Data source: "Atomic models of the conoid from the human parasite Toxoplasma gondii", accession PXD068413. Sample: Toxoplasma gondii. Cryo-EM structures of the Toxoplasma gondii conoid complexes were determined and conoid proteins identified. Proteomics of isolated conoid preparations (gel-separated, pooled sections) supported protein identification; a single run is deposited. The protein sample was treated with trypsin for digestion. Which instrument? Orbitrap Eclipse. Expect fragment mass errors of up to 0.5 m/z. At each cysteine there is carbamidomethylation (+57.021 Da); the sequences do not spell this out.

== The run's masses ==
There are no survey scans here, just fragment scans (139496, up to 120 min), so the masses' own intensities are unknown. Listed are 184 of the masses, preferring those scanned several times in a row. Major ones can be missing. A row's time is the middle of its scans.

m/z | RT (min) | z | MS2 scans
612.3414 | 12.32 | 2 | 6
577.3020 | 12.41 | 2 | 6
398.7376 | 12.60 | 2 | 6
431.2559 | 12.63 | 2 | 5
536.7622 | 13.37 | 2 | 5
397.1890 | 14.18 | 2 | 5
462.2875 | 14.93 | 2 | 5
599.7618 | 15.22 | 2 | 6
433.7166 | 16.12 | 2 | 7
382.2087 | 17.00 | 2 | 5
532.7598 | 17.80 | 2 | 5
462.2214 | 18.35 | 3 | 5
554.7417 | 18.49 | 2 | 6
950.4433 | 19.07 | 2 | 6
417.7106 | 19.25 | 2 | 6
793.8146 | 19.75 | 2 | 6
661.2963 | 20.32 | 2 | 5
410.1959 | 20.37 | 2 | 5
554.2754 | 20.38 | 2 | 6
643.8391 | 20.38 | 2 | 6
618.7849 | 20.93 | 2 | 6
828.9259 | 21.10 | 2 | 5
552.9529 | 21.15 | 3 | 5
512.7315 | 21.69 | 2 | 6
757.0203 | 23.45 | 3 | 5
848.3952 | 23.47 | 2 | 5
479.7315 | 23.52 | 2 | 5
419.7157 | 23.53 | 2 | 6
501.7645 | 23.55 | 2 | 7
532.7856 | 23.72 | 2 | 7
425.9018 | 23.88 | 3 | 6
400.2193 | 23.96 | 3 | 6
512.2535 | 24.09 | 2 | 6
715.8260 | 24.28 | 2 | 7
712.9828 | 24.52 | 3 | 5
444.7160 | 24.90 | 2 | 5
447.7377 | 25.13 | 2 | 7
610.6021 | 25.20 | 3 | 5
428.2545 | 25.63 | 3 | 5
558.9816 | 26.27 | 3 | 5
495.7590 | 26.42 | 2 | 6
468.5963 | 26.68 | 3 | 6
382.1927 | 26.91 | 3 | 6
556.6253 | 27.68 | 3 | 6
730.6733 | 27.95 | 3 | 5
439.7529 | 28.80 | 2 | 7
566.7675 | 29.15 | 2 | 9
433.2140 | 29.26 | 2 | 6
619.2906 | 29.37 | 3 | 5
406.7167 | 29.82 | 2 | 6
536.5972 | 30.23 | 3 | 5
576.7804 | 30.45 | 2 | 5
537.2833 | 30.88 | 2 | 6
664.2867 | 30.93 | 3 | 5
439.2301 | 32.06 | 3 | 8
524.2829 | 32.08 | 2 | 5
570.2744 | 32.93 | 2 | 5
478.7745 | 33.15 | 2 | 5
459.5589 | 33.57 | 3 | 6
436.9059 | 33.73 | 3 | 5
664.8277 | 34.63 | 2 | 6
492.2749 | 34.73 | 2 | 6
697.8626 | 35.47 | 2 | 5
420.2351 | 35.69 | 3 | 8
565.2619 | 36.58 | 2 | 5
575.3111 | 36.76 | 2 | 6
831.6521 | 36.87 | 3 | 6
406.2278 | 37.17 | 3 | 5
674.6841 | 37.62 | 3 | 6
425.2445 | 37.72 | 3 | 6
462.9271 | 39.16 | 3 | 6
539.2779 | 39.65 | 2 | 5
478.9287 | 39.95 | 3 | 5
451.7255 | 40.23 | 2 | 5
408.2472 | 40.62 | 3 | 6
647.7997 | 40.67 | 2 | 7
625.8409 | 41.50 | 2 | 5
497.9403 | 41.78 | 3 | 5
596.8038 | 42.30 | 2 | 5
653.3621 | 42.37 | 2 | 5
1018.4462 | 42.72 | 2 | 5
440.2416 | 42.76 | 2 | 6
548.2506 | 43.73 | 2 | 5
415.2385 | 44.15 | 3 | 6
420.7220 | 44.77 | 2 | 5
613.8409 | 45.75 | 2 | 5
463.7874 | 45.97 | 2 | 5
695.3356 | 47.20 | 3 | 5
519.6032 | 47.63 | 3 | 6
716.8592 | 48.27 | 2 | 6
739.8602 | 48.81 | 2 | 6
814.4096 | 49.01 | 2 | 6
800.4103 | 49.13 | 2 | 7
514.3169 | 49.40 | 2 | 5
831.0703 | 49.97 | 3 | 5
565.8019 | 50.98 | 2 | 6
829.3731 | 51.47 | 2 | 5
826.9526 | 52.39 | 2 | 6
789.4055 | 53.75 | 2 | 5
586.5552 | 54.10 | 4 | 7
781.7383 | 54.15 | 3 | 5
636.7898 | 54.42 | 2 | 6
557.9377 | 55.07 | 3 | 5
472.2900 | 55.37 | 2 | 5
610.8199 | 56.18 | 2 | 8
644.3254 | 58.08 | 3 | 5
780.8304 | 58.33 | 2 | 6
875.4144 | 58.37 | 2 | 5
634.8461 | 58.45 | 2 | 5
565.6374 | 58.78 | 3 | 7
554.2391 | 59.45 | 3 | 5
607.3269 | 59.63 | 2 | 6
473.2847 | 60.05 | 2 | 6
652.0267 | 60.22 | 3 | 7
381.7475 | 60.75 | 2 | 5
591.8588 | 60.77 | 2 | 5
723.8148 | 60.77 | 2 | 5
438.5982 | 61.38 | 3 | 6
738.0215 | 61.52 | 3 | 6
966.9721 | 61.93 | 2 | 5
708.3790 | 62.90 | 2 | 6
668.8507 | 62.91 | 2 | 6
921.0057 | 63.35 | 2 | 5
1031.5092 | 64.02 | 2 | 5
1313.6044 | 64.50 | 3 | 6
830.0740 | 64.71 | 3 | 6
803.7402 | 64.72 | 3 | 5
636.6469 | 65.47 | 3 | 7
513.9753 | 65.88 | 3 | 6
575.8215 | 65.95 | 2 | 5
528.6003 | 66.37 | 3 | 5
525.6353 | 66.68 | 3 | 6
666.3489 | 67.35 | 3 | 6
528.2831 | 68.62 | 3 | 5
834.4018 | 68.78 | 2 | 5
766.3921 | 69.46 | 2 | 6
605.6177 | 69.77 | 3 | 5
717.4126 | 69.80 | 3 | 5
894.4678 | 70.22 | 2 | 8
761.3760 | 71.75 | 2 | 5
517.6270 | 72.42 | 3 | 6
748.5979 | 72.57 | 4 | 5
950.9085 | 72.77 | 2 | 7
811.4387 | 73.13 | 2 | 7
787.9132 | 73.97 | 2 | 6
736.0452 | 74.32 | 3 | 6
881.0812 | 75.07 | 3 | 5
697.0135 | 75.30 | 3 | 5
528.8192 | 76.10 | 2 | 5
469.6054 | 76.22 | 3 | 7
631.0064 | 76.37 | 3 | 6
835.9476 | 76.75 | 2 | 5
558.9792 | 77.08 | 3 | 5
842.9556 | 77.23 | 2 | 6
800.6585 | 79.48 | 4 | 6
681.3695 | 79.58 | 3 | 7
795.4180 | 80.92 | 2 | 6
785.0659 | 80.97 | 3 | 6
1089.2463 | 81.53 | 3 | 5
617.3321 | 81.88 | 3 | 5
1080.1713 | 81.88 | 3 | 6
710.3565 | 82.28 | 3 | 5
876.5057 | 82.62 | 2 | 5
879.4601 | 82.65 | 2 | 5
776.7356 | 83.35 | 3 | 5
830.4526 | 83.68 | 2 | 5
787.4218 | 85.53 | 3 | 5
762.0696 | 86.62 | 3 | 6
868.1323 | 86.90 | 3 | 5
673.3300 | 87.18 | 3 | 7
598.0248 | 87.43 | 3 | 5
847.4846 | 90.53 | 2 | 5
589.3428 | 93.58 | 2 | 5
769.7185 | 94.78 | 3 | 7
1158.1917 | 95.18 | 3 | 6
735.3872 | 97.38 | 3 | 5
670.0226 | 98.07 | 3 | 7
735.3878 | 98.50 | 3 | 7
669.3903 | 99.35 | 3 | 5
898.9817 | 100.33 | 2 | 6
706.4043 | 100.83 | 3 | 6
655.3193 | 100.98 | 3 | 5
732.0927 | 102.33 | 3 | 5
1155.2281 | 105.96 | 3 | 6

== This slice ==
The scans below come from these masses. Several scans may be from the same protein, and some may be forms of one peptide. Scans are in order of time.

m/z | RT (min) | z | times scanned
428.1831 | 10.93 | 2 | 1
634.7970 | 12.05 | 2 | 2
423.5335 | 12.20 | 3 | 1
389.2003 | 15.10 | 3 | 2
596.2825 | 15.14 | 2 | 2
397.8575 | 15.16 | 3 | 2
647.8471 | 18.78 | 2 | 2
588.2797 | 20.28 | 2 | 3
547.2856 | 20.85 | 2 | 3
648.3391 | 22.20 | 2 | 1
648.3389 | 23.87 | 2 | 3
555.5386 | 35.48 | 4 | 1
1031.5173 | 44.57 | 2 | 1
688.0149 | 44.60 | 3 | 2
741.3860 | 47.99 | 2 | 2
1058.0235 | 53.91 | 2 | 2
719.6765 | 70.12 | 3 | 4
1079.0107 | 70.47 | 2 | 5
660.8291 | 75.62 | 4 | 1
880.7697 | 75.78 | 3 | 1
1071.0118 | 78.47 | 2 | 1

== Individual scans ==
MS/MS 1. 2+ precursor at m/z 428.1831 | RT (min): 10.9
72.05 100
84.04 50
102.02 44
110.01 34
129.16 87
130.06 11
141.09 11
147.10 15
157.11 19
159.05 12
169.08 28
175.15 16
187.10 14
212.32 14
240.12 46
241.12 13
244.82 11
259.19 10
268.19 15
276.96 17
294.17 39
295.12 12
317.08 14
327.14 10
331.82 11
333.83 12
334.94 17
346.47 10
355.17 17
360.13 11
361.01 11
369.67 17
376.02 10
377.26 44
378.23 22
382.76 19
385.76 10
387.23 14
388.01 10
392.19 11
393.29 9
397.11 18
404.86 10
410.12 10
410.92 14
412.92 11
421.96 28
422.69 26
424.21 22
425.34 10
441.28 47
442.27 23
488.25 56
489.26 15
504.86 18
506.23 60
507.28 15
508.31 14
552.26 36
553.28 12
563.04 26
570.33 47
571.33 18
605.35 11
Ion assignments: y1 at 147.10 | y2 at 294.17 | y3 at 441.28 | y4 at 570.33 | b2 at 187.10 | y1-18 at 129.16 | b2-18 at 169.08 | b3-18 at 268.19 | a1 at 102.02 | a2 at 159.05 | imm. V at 72.05 | y4 M+1 at 571.33
Assignment: EGVEM(+15.99)M(+15.99)K, high, 99%
Source protein: Succinate dehydrogenase [ubiquinone] flavoprotein subunit, mitochondrial (TGME49_215590, A0A125YI83)

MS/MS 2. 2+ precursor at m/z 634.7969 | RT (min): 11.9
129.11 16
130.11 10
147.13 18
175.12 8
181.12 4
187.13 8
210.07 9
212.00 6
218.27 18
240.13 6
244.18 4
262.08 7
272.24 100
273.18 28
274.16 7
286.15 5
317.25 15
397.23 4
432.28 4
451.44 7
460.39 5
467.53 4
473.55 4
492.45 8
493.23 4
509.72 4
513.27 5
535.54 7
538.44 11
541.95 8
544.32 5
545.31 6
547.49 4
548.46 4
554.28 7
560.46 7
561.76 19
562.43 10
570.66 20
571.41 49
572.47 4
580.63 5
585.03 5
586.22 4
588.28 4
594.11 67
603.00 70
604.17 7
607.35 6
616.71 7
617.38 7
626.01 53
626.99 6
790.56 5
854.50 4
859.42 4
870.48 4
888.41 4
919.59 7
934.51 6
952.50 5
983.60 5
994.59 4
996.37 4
Against scan 1, the neutral mass is about 413.23 Da heavier. Shared peaks include that scan's b2 and y1. Moved by the same mass: that scan's y3 to 854.50 (y7 here), y4 to 983.60 (y8 here).
Ion assignments: y1 at 147.13 | y2 at 218.27 | y3 at 317.25 | y4 at 432.28 | y5 at 560.46 | y7 at 854.50 | y8 at 983.60 | y8^2 at 492.45 | y9^2 at 541.95 | y10^2 at 570.66 | b2 at 187.13 | b3 at 286.15 | b5 at 562.43 | b8 at 952.50 | y1-18 at 129.11 | b4-18 at 397.23 | b5-18 at 544.32 | b8-18 at 934.51 | prec-18^2 at 626.01
Assignment: EGVEM(+15.99)M(+15.99)KDVAK, high, 99%
Source protein: Succinate dehydrogenase [ubiquinone] flavoprotein subunit, mitochondrial (TGME49_215590, A0A125YI83)

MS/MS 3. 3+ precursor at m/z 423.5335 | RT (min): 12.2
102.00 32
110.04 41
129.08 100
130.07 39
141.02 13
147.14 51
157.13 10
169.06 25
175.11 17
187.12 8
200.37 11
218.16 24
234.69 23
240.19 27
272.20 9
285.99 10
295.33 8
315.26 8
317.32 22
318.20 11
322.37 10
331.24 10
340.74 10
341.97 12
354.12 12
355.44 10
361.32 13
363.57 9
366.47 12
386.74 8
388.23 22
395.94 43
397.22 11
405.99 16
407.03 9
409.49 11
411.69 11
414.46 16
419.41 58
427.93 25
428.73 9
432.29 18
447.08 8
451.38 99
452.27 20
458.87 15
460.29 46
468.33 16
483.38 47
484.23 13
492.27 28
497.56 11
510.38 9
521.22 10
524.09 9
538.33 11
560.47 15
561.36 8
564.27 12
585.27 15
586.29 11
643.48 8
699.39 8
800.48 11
Same neutral mass as scan 2, in a different charge state and at about the same time. Recurring here: that scan's b2, y1, y2, y3, y4, y5 and y8^2.
Ion assignments: y1 at 147.14 | y2 at 218.16 | y3 at 317.32 | y4 at 432.29 | y5 at 560.47 | y7^2 at 427.93 | y8^2 at 492.27 | b2 at 187.12 | b6^2 at 355.44 | b7^2 at 419.41 | y1-18 at 129.08 | b2-18 at 169.06 | b4-18 at 397.22 | a1 at 102.00
Assignment: EGVEM(+15.99)M(+15.99)KDVAK, high, 99%
Source protein: Succinate dehydrogenase [ubiquinone] flavoprotein subunit, mitochondrial (TGME49_215590, A0A125YI83)

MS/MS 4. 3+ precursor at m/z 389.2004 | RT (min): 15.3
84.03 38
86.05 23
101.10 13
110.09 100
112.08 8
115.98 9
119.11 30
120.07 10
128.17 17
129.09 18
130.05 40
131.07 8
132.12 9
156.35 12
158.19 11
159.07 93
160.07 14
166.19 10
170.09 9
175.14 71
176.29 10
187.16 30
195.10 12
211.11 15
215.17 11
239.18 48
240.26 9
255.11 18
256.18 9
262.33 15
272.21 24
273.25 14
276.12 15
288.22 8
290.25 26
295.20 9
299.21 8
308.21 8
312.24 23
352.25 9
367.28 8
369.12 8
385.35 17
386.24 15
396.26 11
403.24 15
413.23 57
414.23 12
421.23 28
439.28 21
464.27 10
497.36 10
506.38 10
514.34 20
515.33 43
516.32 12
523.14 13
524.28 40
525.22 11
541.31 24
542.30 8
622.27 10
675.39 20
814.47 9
Ion assignments: y1 at 175.14 | y2 at 312.24 | y3 at 413.23 | y4 at 541.31 | y6 at 814.47 | y7^2 at 464.27 | b2 at 239.18 | b3 at 352.25 | b4 at 439.28 | y2-17 at 295.20 | y3-17 at 396.26 | b4-18 at 421.23 | b6-17^2 at 369.12 | a2 or b4-18^2 at 211.11 | imm. L/I at 86.05 | imm. H at 110.09 | imm. W at 159.07 | y3 M+1 at 414.23 | y4 M+1 at 542.30
Assignment: HTLSWQTHR, high, 99%
Source protein: Succinate dehydrogenase [ubiquinone] flavoprotein subunit, mitochondrial (TGME49_215590, A0A125YI83)

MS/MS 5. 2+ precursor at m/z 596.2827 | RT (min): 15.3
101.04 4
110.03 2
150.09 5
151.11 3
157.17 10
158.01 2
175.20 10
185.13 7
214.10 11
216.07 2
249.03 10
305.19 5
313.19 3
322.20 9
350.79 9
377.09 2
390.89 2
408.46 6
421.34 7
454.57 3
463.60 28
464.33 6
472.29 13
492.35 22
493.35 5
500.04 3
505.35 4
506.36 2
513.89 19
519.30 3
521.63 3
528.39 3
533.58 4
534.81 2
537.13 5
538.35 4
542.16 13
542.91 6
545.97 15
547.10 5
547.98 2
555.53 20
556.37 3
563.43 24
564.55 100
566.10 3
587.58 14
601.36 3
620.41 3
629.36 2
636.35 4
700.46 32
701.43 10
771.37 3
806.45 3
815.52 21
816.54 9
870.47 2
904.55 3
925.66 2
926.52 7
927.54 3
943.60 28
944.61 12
Ion assignments: y1 at 175.20 | y2 at 322.20 | y3 at 421.34 | y5 at 563.43 | y6 at 700.46 | y7 at 815.52 | y7^2 at 408.46 | y8 at 943.60 | y8^2 at 472.29 | y9^2 at 545.97 | b2 at 249.03 | b5 at 629.36 | b7 at 771.37 | b8 at 870.47 | y1-18 at 157.17 | y2-17 at 305.19 | y8-17 at 926.52 | a4 at 464.33 | a5 at 601.36 | y6^2 or b6^2 at 350.79 | y4 or b4 at 492.35 | prec-18^2 at 587.58 | y6 M+1 at 701.43 | y7 M+1 at 816.54 | y8-17 M+1 at 927.54 | y8 M+1 at 944.61
Assignment: TM(+15.99)QDHAAVFR, high, 99%
Source protein: Succinate dehydrogenase [ubiquinone] flavoprotein subunit, mitochondrial (TGME49_215590, A0A125YI83)

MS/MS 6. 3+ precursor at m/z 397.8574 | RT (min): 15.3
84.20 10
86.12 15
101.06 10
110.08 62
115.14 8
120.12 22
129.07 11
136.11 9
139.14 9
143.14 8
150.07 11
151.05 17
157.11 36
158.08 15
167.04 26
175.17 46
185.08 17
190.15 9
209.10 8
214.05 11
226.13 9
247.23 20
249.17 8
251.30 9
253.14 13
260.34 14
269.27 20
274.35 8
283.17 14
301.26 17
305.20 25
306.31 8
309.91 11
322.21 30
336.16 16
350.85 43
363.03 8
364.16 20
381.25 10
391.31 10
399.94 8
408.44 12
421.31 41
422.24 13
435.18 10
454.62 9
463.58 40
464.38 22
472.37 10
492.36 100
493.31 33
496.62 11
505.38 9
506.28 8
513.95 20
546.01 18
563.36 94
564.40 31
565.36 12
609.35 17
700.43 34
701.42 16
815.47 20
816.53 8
The same neutral mass as scan 5, at another charge and at about the same time. Recurring here: that scan's y2, y3, y5, y6, y7, y7^2, y8^2 and y9^2.
Ion assignments: y1 at 175.17 | y2 at 322.21 | y3 at 421.31 | y4 at 492.36 | y5 at 563.36 | y6 at 700.43 | y7 at 815.47 | y7^2 at 408.44 | y8^2 at 472.37 | y9^2 at 546.01 | b2 at 249.17 | y1-18 at 157.11 | y2-17 at 305.20 | y6^2 or b6^2 at 350.85 | imm. H at 110.08 | imm. F at 120.12 | y3 M+1 at 422.24 | y4 M+1 at 493.31 | y5 M+1 at 564.40 | y6 M+1 at 701.42 | y7 M+1 at 816.53
Assignment: TM(+15.99)QDHAAVFR, high, 99%
Source protein: Succinate dehydrogenase [ubiquinone] flavoprotein subunit, mitochondrial (TGME49_215590, A0A125YI83)

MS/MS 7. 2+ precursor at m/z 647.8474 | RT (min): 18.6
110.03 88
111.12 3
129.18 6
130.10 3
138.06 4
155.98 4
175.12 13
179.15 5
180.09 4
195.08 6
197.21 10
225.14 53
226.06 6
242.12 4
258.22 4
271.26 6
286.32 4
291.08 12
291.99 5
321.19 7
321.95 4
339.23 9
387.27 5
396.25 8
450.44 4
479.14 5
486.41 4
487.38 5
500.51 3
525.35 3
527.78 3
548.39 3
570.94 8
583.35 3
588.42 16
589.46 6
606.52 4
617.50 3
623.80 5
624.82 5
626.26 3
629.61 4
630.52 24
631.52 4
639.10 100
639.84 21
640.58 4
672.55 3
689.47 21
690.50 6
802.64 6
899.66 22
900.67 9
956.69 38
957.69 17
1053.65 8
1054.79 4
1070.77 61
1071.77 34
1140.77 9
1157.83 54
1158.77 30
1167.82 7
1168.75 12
Ion assignments: y1 at 175.12 | y4 at 487.38 | y5 at 588.42 | y6 at 689.47 | y7 at 802.64 | y8 at 899.66 | y8^2 at 450.44 | y9 at 956.69 | y10 at 1070.77 | y11 at 1157.83 | b2 at 225.14 | b3 at 339.23 | b4 at 396.25 | b6 at 606.52 | y2-17 at 271.26 | y6-17 at 672.55 | y10-17 at 1053.65 | y11-17 at 1140.77 | b3-18 at 321.19 | a2 at 197.21 | prec-18^2 at 639.10 | y8 M+1 at 900.67 | y9 M+1 at 957.69 | y10-17 M+1 at 1054.79 | y10 M+1 at 1071.77 | y11 M+1 at 1158.77
Assignment: HSNGPLTTAQIR, high, 99%
Source protein: Succinate dehydrogenase [ubiquinone] flavoprotein subunit, mitochondrial (TGME49_215590, A0A125YI83)

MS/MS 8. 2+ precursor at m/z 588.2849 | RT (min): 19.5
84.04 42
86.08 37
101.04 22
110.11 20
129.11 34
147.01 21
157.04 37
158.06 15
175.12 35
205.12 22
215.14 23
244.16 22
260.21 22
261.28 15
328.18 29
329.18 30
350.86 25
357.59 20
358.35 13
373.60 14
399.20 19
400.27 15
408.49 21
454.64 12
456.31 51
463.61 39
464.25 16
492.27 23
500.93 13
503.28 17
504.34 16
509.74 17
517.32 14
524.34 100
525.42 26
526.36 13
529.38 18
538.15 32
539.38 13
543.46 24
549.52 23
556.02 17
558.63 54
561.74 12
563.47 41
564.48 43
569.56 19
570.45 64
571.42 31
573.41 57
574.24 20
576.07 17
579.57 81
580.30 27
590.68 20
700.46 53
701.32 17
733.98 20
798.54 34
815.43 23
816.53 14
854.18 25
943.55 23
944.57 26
Against scan 6, the neutral mass is about 16.00 Da lighter. Recurring here: scan 6's y1, y4, y5, y6, y7 and y7^2. Moved by the same mass, divided by the ion's charge: scan 6's y9^2 to 538.15.
Ion assignments: y1 at 175.12 | y4 at 492.27 | y5 at 563.47 | y6 at 700.46 | y6^2 at 350.86 | y7 at 815.43 | y7^2 at 408.49 | y8 at 943.55 | y9^2 at 538.15 | y1-18 at 157.04 | b2-18 at 215.14 | a2 at 205.12 | prec-18^2 at 579.57 | imm. H at 110.11 | y6 M+1 at 701.32 | y7 M+1 at 816.53
Assignment: TMQDHAAVFR, high, 99%
Source protein: Succinate dehydrogenase [ubiquinone] flavoprotein subunit, mitochondrial (TGME49_215590, A0A125YI83)

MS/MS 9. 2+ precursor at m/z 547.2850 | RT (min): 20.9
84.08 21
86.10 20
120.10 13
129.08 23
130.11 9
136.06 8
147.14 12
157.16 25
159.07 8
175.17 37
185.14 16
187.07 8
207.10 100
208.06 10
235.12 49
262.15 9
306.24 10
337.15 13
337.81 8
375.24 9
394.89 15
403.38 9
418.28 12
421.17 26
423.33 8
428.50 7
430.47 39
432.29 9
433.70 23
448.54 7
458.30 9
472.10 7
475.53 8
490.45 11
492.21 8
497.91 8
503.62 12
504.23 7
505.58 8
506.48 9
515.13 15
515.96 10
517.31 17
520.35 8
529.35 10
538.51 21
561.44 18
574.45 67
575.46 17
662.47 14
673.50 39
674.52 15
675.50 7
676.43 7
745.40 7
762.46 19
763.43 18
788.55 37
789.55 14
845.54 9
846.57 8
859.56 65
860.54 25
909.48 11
Ion assignments: y1 at 175.17 | y3 at 418.28 | y4 at 517.31 | y5 at 574.45 | y6 at 673.50 | y7 at 788.55 | y7^2 at 394.89 | y8 at 859.56 | y8^2 at 430.47 | y9^2 at 504.23 | b2 at 235.12 | b3 at 306.24 | b4 at 421.17 | b5 at 520.35 | b7 at 676.43 | y1-18 at 157.16 | a2 at 207.10 | a5 at 492.21 | prec-18^2 at 538.51 | imm. F at 120.10 | y5 M+1 at 575.46 | y6 M+1 at 674.52 | y7 M+1 at 789.55 | y8 M+1 at 860.54
Assignment: SFADVGVKDR, high, 99%
Source protein: Succinate dehydrogenase [ubiquinone] flavoprotein subunit, mitochondrial (TGME49_215590, A0A125YI83)

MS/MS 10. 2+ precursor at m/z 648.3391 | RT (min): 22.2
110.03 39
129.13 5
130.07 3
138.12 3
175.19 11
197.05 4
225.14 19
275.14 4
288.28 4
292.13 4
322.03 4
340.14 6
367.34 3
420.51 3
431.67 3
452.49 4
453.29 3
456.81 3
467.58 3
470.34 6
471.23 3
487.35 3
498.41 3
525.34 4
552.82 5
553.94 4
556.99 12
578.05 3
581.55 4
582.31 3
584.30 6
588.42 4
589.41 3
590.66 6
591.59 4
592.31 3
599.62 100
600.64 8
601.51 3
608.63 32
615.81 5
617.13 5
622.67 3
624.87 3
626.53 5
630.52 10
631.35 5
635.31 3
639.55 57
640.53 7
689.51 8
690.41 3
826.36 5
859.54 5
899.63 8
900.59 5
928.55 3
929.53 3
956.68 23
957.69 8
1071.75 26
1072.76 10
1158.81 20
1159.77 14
Relative to scan 7, the neutral mass is about 0.98 Da heavier. Recurring here: that scan's b2, y1, y4, y5, y6, y8 and y9.
Ion assignments: y1 at 175.19 | y2 at 288.28 | y4 at 487.35 | y5 at 588.42 | y6 at 689.51 | y8 at 899.63 | y9 at 956.68 | y10 at 1071.75 | y11 at 1158.81 | b2 at 225.14 | b3 at 340.14 | prec-18^2 at 639.55 | y8 M+1 at 900.59 | y9 M+1 at 957.69 | y10 M+1 at 1072.76 | y11 M+1 at 1159.77
Assignment: HSN(+0.98)GPLTTAQIR, high, 99%
Source protein: Succinate dehydrogenase [ubiquinone] flavoprotein subunit, mitochondrial (TGME49_215590, A0A125YI83)

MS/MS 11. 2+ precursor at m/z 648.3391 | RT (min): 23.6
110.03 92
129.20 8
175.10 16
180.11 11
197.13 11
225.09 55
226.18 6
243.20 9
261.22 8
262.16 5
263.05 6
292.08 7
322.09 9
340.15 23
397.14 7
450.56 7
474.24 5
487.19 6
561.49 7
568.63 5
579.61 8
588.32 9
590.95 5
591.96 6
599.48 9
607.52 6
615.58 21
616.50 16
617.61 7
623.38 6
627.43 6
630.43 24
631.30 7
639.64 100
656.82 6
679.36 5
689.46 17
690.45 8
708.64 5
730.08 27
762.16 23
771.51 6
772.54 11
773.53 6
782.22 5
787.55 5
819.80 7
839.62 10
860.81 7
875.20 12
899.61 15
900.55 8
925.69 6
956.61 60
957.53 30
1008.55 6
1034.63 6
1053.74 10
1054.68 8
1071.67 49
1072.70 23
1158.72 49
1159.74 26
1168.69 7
The same precursor as scan 10. Recurring here: scan 10's b3, y1, y5, y6, y8, y9, y10 and y11.
Ion assignments: y1 at 175.10 | y5 at 588.32 | y6 at 689.46 | y8 at 899.61 | y8^2 at 450.56 | y9 at 956.61 | y10 at 1071.67 | y11 at 1158.72 | b2 at 225.09 | b3 at 340.15 | b4 at 397.14 | b10 at 1008.55 | b3-18 at 322.09 | a2 at 197.13 | prec-18^2 at 639.64 | y8 M+1 at 900.55 | y9 M+1 at 957.53 | y10 M+1 at 1072.70 | y11 M+1 at 1159.74
Assignment: HSN(+0.98)GPLTTAQIR, high, 99%
Source protein: Succinate dehydrogenase [ubiquinone] flavoprotein subunit, mitochondrial (TGME49_215590, A0A125YI83)

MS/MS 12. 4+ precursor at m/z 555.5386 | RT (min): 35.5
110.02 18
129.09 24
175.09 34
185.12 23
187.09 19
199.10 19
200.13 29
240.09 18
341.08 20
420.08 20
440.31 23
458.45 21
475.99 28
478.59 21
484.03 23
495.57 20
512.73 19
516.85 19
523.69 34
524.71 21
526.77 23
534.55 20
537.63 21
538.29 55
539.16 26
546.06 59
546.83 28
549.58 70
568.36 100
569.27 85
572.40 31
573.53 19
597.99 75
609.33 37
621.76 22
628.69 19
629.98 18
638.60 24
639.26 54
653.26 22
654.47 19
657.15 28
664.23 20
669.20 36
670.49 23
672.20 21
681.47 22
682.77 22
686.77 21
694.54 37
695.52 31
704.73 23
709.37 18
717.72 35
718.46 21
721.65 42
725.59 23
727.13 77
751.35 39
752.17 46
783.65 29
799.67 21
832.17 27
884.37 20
Ion assignments: y1 at 175.09 | y5 at 568.36 | y6 at 681.47 | y11^2 at 669.20 | y12^2 at 727.13 | y13^2 at 783.65 | y14^2 at 832.17 | y15^3 at 597.99 | b6 at 653.26 | b5-18 at 538.29 | a2 at 200.13 | imm. H at 110.02 | b5-18 M+1 at 539.16
Assignment: QVISQPLDNEM(+15.99)EHIPPAKR at M+1, high, 99%
Source protein: Succinate dehydrogenase [ubiquinone] flavoprotein subunit, mitochondrial (TGME49_215590, A0A125YI83)

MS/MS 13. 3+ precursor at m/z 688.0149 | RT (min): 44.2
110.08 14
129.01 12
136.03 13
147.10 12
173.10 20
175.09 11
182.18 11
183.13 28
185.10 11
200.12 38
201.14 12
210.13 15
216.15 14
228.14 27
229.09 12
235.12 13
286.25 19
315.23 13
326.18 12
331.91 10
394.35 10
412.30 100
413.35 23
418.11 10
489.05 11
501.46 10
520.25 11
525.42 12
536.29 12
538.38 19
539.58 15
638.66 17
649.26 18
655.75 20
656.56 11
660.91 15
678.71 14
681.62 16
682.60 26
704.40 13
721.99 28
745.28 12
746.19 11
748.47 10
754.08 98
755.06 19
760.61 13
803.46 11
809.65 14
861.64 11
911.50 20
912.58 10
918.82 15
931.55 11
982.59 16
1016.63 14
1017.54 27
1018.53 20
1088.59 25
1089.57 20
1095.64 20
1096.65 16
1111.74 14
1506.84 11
Ion assignments: y1 at 147.10 | y3 at 315.23 | y4 at 412.30 | y5 at 525.42 | y6^2 at 331.91 | y11^2 at 649.26 | y13 at 1506.84 | y13^2 at 754.08 | y15^2 at 861.64 | b2 at 228.14 | y1-18 at 129.01 | b2-18 at 210.13 | b5-18 at 538.38 | b7-18 at 748.47 | a2 or y2-18 at 200.12 | imm. H at 110.08 | y4 M+1 at 413.35
Assignment: QVISQPLDNEM(+15.99)EHIPPAK, high, 99%
Source protein: Succinate dehydrogenase [ubiquinone] flavoprotein subunit, mitochondrial (TGME49_215590, A0A125YI83)

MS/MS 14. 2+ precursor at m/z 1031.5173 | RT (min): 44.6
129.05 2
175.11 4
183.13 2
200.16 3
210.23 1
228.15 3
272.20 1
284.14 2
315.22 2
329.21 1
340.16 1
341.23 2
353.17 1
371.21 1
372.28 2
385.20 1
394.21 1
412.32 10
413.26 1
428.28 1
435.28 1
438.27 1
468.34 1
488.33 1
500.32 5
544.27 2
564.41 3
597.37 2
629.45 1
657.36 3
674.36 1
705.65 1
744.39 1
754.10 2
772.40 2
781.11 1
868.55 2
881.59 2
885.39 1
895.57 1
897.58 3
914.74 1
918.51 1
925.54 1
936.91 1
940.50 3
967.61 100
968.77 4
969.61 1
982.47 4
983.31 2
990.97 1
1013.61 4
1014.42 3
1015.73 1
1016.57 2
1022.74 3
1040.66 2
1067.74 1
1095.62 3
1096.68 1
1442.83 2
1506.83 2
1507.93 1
Ion assignments: y4 at 412.32 | y17^2 at 967.61 | b2 at 228.15 | b8 at 881.59 | y1-18 at 129.05 | prec-18^2 at 1022.74 | y4 M+1 at 413.26
Assignment: QVISQPLDNEM(+15.99)EHIPPAK, high, 99%
Source protein: Succinate dehydrogenase [ubiquinone] flavoprotein subunit, mitochondrial (TGME49_215590, A0A125YI83)

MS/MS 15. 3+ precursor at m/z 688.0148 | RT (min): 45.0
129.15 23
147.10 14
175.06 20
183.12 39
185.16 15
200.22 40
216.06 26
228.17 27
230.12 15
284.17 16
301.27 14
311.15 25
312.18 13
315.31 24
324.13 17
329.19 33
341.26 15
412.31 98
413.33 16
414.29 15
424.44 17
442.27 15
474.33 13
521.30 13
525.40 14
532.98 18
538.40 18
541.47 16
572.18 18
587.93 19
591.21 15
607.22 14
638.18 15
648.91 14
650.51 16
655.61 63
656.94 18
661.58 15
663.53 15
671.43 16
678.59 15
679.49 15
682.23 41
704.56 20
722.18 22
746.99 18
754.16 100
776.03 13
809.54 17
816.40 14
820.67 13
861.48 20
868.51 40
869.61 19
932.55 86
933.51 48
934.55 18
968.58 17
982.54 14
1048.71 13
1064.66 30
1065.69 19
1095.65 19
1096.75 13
Same precursor as scan 13. Recurring here: that scan's b2, y1, y3, y4, y5, y11^2, y13^2 and y15^2.
Ion assignments: y1 at 147.10 | y3 at 315.31 | y4 at 412.31 | y5 at 525.40 | y10^2 at 591.21 | y11^2 at 648.91 | y13^2 at 754.16 | y15^2 at 861.48 | b2 at 228.17 | b3 at 341.26 | y1-18 at 129.15 | b5-18 at 538.40 | a2 or y2-18 at 200.22 | prec-18^3 at 682.23 | y4 M+1 at 413.33
Assignment: QVISQPLDNEM(+15.99)EHIPPAK, high, 99%
Source protein: Succinate dehydrogenase [ubiquinone] flavoprotein subunit, mitochondrial (TGME49_215590, A0A125YI83)

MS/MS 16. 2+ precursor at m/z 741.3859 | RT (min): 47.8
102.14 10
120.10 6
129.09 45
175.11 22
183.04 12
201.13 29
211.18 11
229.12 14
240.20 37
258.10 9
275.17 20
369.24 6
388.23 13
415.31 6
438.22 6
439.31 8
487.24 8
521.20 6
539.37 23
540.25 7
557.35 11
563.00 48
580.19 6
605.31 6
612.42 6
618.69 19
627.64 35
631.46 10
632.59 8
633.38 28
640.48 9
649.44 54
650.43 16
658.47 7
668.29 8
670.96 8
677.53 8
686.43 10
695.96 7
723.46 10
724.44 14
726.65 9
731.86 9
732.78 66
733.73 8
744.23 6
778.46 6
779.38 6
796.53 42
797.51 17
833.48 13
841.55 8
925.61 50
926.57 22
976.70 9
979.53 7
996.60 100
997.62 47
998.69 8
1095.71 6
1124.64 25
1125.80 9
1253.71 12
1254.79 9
Ion assignments: y1 at 175.11 | y3 at 439.31 | y5 at 649.44 | y6 at 796.53 | y7 at 925.61 | y8 at 996.60 | y9 at 1124.64 | y9^2 at 563.00 | y10 at 1253.71 | y10^2 at 627.64 | b2 at 229.12 | b5 at 557.35 | b6 at 686.43 | b7 at 833.48 | y5-18 at 631.46 | y6-18 at 778.46 | y8-17 at 979.53 | b2-18 at 211.18 | b5-18 at 539.37 | a1 at 102.14 | a2 at 201.13 | a6 at 658.47 | prec-18^2 at 732.78 | imm. F at 120.10 | y5 M+1 at 650.43 | y6 M+1 at 797.51 | y7 M+1 at 926.57 | y8 M+1 at 997.62 | y9 M+1 at 1125.80 | y10 M+1 at 1254.79
Assignment: EVEKAEFPLTYR, high, 99%
Source protein: Succinate dehydrogenase [ubiquinone] flavoprotein subunit, mitochondrial (TGME49_215590, A0A125YI83)

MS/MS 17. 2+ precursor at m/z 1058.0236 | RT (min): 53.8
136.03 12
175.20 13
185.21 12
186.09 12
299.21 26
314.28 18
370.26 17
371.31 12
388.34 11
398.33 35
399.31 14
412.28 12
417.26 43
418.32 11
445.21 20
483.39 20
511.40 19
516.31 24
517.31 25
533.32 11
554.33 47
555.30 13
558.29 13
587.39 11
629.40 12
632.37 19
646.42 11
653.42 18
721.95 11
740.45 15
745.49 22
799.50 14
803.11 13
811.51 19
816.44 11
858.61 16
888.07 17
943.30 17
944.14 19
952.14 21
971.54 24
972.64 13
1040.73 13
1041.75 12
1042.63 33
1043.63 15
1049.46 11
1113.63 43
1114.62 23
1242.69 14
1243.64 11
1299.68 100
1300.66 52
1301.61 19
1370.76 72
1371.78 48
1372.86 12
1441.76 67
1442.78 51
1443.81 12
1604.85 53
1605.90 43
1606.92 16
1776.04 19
Ion assignments: y1 at 175.20 | y4 at 417.26 | y5 at 554.33 | y6 at 653.42 | y7 at 740.45 | y8 at 811.51 | y9 at 971.54 | y10 at 1042.63 | y11 at 1113.63 | y12 at 1242.69 | y13 at 1299.68 | y14 at 1370.76 | y15 at 1441.76 | y16 at 1604.85 | y16^2 at 803.11 | y18^2 at 888.07 | y19^2 at 952.14 | b4 at 398.33 | b5 at 511.40 | b7 at 745.49 | b8 at 816.44 | b8-17 at 799.50 | a2 at 185.21 | a4 at 370.26 | a5 at 483.39 | a6 at 646.42 | imm. Y at 136.03 | y4 M+1 at 418.32 | y5 M+1 at 555.30 | y9 M+1 at 972.64 | y10 M+1 at 1043.63 | y11 M+1 at 1114.62 | y12 M+1 at 1243.64 | y13 M+1 at 1300.66 | y14 M+1 at 1371.78 | y15 M+1 at 1442.78 | y16 M+1 at 1605.90
Assignment: IVQGLYAAGEAACASVHGANR, high, 99%
Source protein: Succinate dehydrogenase [ubiquinone] flavoprotein subunit, mitochondrial (TGME49_215590, A0A125YI83)

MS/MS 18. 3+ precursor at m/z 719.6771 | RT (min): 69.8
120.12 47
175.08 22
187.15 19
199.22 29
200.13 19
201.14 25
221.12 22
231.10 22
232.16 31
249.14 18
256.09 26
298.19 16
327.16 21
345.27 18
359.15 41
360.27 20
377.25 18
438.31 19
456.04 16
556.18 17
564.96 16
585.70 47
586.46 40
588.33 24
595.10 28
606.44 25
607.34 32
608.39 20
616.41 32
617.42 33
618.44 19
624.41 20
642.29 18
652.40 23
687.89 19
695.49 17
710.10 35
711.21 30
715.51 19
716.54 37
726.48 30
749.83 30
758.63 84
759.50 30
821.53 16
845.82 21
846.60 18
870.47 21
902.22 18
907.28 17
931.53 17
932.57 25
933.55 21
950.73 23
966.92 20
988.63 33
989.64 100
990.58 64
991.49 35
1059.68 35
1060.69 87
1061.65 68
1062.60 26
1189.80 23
Ion assignments: y1 at 175.08 | y5 at 607.34 | y7 at 821.53 | y13^2 at 710.10 | y14^2 at 758.63 | y17^2 at 907.28 | b2 at 187.15 | b4 at 345.27 | b7 at 642.29 | y12-18^2 at 652.40 | b3-18 at 256.09 | b4-18 at 327.16
Assignment: DASAPSLPPNAGEETLAM(+15.99)VDR, fairly high, 90%
Source protein: Succinate dehydrogenase [ubiquinone] flavoprotein subunit, mitochondrial (TGME49_215590, A0A125YI83)

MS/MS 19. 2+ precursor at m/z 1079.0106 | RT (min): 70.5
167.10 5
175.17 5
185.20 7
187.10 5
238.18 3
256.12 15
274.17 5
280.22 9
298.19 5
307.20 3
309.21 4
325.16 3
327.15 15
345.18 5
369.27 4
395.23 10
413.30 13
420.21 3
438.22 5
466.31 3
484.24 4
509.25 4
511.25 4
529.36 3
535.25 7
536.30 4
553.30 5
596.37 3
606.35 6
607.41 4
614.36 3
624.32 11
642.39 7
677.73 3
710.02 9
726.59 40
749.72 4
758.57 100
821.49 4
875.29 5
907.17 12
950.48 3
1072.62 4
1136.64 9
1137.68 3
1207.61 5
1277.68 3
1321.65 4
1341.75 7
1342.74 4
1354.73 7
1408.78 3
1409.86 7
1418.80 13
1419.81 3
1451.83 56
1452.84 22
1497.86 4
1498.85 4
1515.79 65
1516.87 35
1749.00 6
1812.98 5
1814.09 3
The same neutral mass as scan 18, at another charge. Shared peaks include that scan's b2, b4, b7, y1, y7, y13^2, y14^2 and y17^2.
Ion assignments: y1 at 175.17 | y4 at 536.30 | y7 at 821.49 | y10 at 1136.64 | y12 at 1321.65 | y13 at 1418.80 | y13^2 at 710.02 | y14 at 1515.79 | y14^2 at 758.57 | y17 at 1812.98 | y17^2 at 907.17 | b2 at 187.10 | b3 at 274.17 | b4 at 345.18 | b6 at 529.36 | b7 at 642.39 | y14-18 at 1497.86 | b3-18 at 256.12 | b4-18 at 327.15 | b6-18 at 511.25 | b7-18 at 624.32 | a7 at 614.36 | y10 M+1 at 1137.68 | y14 M+1 at 1516.87 | y17 M+1 at 1814.09
Assignment: DASAPSLPPNAGEETLAM(+15.99)VDR, high, 99%
Source protein: Succinate dehydrogenase [ubiquinone] flavoprotein subunit, mitochondrial (TGME49_215590, A0A125YI83)

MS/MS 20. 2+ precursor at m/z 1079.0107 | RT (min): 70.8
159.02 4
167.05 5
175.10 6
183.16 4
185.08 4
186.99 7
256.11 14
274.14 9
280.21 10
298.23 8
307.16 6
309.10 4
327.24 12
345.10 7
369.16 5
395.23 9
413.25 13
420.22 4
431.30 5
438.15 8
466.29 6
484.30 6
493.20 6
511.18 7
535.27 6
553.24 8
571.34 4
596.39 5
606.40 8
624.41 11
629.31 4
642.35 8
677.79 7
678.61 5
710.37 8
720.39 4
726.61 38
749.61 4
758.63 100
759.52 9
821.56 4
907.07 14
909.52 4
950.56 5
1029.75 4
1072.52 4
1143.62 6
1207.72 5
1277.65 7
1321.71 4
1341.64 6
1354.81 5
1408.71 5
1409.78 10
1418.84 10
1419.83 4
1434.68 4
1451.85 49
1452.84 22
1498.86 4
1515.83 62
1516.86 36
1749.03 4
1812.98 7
Same precursor as scan 19 and at about the same time. Recurring here: scan 19's y1, y7, y12, y13, y14, y14^2, y17 and y17^2.
Ion assignments: y1 at 175.10 | y6 at 720.39 | y7 at 821.56 | y12 at 1321.71 | y13 at 1418.84 | y14 at 1515.83 | y14^2 at 758.63 | y17 at 1812.98 | y17^2 at 907.07 | b2 at 186.99 | b3 at 274.14 | b4 at 345.10 | b7 at 642.35 | y14-17 at 1498.86 | b3-18 at 256.11 | b4-18 at 327.24 | b6-18 at 511.18 | b7-18 at 624.41 | a2 at 159.02 | a15 at 1409.78 | y14 M+1 at 1516.86
Assignment: DASAPSLPPNAGEETLAM(+15.99)VDR, high, 99%
Source protein: Succinate dehydrogenase [ubiquinone] flavoprotein subunit, mitochondrial (TGME49_215590, A0A125YI83)

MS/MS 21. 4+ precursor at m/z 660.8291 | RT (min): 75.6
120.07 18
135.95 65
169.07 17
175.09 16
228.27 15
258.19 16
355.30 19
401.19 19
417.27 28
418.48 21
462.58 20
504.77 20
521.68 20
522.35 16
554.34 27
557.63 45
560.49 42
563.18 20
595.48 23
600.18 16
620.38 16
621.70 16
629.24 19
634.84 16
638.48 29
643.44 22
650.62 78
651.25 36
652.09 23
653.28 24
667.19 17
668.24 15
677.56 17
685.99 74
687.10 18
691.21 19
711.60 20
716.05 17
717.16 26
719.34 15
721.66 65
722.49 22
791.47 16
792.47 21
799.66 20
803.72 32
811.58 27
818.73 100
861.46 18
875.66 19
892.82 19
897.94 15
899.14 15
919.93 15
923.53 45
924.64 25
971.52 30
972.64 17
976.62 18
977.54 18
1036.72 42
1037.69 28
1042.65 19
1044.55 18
Compared with scan 17, this peptide measures about 525.25 Da heavier. Recurring here: that scan's y1, y4, y5, y6, y8, y9 and y10. Moved by the same mass: that scan's b4 to 923.53 (b10 here), b5 to 1036.72 (b11 here).
Ion assignments: y1 at 175.09 | y4 at 417.27 | y5 at 554.34 | y6 at 653.28 | y8 at 811.58 | y9 at 971.52 | y10 at 1042.65 | y13^2 at 650.62 | y14^2 at 685.99 | y15^2 at 721.66 | b10 at 923.53 | b10^2 at 462.58 | b11 at 1036.72 | imm. Y at 135.95 | b10 M+1 at 924.64 | y9 M+1 at 972.64 | b11 M+1 at 1037.69
Assignment: AGGPDKIVQGLYAAGEAACASVHGANR, high, 99%
Source protein: Succinate dehydrogenase [ubiquinone] flavoprotein subunit, mitochondrial (TGME49_215590, A0A125YI83)

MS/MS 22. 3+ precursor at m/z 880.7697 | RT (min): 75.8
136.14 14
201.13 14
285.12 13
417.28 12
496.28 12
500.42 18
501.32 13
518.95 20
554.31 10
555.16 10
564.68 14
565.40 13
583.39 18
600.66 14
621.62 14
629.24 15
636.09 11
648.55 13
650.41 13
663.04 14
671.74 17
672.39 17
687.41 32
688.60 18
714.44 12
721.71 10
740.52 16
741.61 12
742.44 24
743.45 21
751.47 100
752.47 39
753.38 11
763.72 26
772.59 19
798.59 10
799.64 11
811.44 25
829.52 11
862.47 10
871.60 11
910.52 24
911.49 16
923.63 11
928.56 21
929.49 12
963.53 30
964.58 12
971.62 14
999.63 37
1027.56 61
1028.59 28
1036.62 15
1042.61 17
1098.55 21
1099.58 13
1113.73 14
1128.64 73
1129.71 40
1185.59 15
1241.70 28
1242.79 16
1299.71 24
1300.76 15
The same neutral mass as scan 21, in a different charge state and at about the same time. Recurring here: scan 21's b11, y4, y5, y8, y9, y10, y13^2 and y15^2.
Ion assignments: y4 at 417.28 | y5 at 554.31 | y7 at 740.52 | y8 at 811.44 | y9 at 971.62 | y10 at 1042.61 | y11 at 1113.73 | y13 at 1299.71 | y13^2 at 650.41 | y15^2 at 721.71 | b10 at 923.63 | b11 at 1036.62 | b11^2 at 518.95 | b12^2 at 600.66 | b13^2 at 636.09 | b14^2 at 671.74 | imm. Y at 136.14 | y13 M+1 at 1300.76
Assignment: AGGPDKIVQGLYAAGEAACASVHGANR, high, 99%
Source protein: Succinate dehydrogenase [ubiquinone] flavoprotein subunit, mitochondrial (TGME49_215590, A0A125YI83)

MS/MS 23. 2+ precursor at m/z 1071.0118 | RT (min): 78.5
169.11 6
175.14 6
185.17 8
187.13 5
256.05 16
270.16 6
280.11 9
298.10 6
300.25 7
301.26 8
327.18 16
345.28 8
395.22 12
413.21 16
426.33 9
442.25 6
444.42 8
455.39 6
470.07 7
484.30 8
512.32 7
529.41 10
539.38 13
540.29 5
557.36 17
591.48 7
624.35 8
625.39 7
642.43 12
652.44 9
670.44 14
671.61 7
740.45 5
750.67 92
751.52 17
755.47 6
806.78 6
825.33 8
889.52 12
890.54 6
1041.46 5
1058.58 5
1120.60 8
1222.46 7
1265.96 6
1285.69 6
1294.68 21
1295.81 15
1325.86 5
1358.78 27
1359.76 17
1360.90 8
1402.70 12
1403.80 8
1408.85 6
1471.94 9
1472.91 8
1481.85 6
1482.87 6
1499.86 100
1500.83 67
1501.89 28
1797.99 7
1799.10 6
Against scan 19, this peptide measures about 16.00 Da lighter. Recurring here: that scan's b2, b4, b6, b7 and y1. Shifted by that mass, divided by the ion's charge: scan 19's y10 to 1120.60, y13 to 1402.70, y14 to 1499.86, y14^2 to 750.67.
Ion assignments: y1 at 175.14 | y5 at 591.48 | y10 at 1120.60 | y13 at 1402.70 | y14 at 1499.86 | y14^2 at 750.67 | b2 at 187.13 | b4 at 345.28 | b5 at 442.25 | b6 at 529.41 | b7 at 642.43 | y14-18 at 1481.85 | y14-17 at 1482.87 | b2-18 at 169.11 | b3-18 at 256.05 | b4-18 at 327.18 | b6-17 at 512.32 | b7-18 at 624.35 | y13 M+1 at 1403.80 | y14 M+1 at 1500.83
Assignment: DASAPSLPPNAGEETLAMVDR, fairly high, 90%
Source protein: Succinate dehydrogenase [ubiquinone] flavoprotein subunit, mitochondrial (TGME49_215590, A0A125YI83)

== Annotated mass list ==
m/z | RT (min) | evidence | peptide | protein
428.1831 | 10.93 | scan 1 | EGVEM(+15.99)M(+15.99)K | Succinate dehydrogenase [ubiquinone] flavoprotein subunit, mitochondrial (A0A125YI83)
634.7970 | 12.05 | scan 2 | EGVEM(+15.99)M(+15.99)KDVAK | Succinate dehydrogenase [ubiquinone] flavoprotein subunit, mitochondrial (A0A125YI83)
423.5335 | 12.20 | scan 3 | EGVEM(+15.99)M(+15.99)KDVAK | Succinate dehydrogenase [ubiquinone] flavoprotein subunit, mitochondrial (A0A125YI83)
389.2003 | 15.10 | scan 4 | HTLSWQTHR | Succinate dehydrogenase [ubiquinone] flavoprotein subunit, mitochondrial (A0A125YI83)
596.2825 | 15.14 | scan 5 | TM(+15.99)QDHAAVFR | Succinate dehydrogenase [ubiquinone] flavoprotein subunit, mitochondrial (A0A125YI83)
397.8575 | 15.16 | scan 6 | TM(+15.99)QDHAAVFR | Succinate dehydrogenase [ubiquinone] flavoprotein subunit, mitochondrial (A0A125YI83)
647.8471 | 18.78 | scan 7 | HSNGPLTTAQIR | Succinate dehydrogenase [ubiquinone] flavoprotein subunit, mitochondrial (A0A125YI83)
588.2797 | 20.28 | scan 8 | TMQDHAAVFR | Succinate dehydrogenase [ubiquinone] flavoprotein subunit, mitochondrial (A0A125YI83)
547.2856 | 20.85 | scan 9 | SFADVGVKDR | Succinate dehydrogenase [ubiquinone] flavoprotein subunit, mitochondrial (A0A125YI83)
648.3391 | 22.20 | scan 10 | HSN(+0.98)GPLTTAQIR | Succinate dehydrogenase [ubiquinone] flavoprotein subunit, mitochondrial (A0A125YI83)
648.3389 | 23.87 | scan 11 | HSN(+0.98)GPLTTAQIR | Succinate dehydrogenase [ubiquinone] flavoprotein subunit, mitochondrial (A0A125YI83)
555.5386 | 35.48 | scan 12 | QVISQPLDNEM(+15.99)EHIPPAKR at M+1 | Succinate dehydrogenase [ubiquinone] flavoprotein subunit, mitochondrial (A0A125YI83)
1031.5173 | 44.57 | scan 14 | QVISQPLDNEM(+15.99)EHIPPAK | Succinate dehydrogenase [ubiquinone] flavoprotein subunit, mitochondrial (A0A125YI83)
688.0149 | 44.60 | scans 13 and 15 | QVISQPLDNEM(+15.99)EHIPPAK | Succinate dehydrogenase [ubiquinone] flavoprotein subunit, mitochondrial (A0A125YI83)
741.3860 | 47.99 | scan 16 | EVEKAEFPLTYR | Succinate dehydrogenase [ubiquinone] flavoprotein subunit, mitochondrial (A0A125YI83)
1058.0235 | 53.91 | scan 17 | IVQGLYAAGEAACASVHGANR | Succinate dehydrogenase [ubiquinone] flavoprotein subunit, mitochondrial (A0A125YI83)
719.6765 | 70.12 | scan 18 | DASAPSLPPNAGEETLAM(+15.99)VDR | Succinate dehydrogenase [ubiquinone] flavoprotein subunit, mitochondrial (A0A125YI83)
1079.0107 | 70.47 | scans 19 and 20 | DASAPSLPPNAGEETLAM(+15.99)VDR | Succinate dehydrogenase [ubiquinone] flavoprotein subunit, mitochondrial (A0A125YI83)
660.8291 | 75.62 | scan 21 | AGGPDKIVQGLYAAGEAACASVHGANR | Succinate dehydrogenase [ubiquinone] flavoprotein subunit, mitochondrial (A0A125YI83)
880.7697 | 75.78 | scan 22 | AGGPDKIVQGLYAAGEAACASVHGANR | Succinate dehydrogenase [ubiquinone] flavoprotein subunit, mitochondrial (A0A125YI83)
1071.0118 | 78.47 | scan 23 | DASAPSLPPNAGEETLAMVDR | Succinate dehydrogenase [ubiquinone] flavoprotein subunit, mitochondrial (A0A125YI83)

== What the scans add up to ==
- Scans 1, 2, 3, 4, 5, 6, 7, 8, 9, 10, 11, 12, 13, 14, 15, 16, 17, 18, 19, 20, 21, 22 and 23: 12 peptides of Succinate dehydrogenase [ubiquinone] flavoprotein subunit, mitochondrial (TGME49_215590, A0A125YI83). These scans cover residues 445-471, 498-518, 521-532, 538-547, 554-574 and 628-667 of its 669 residues.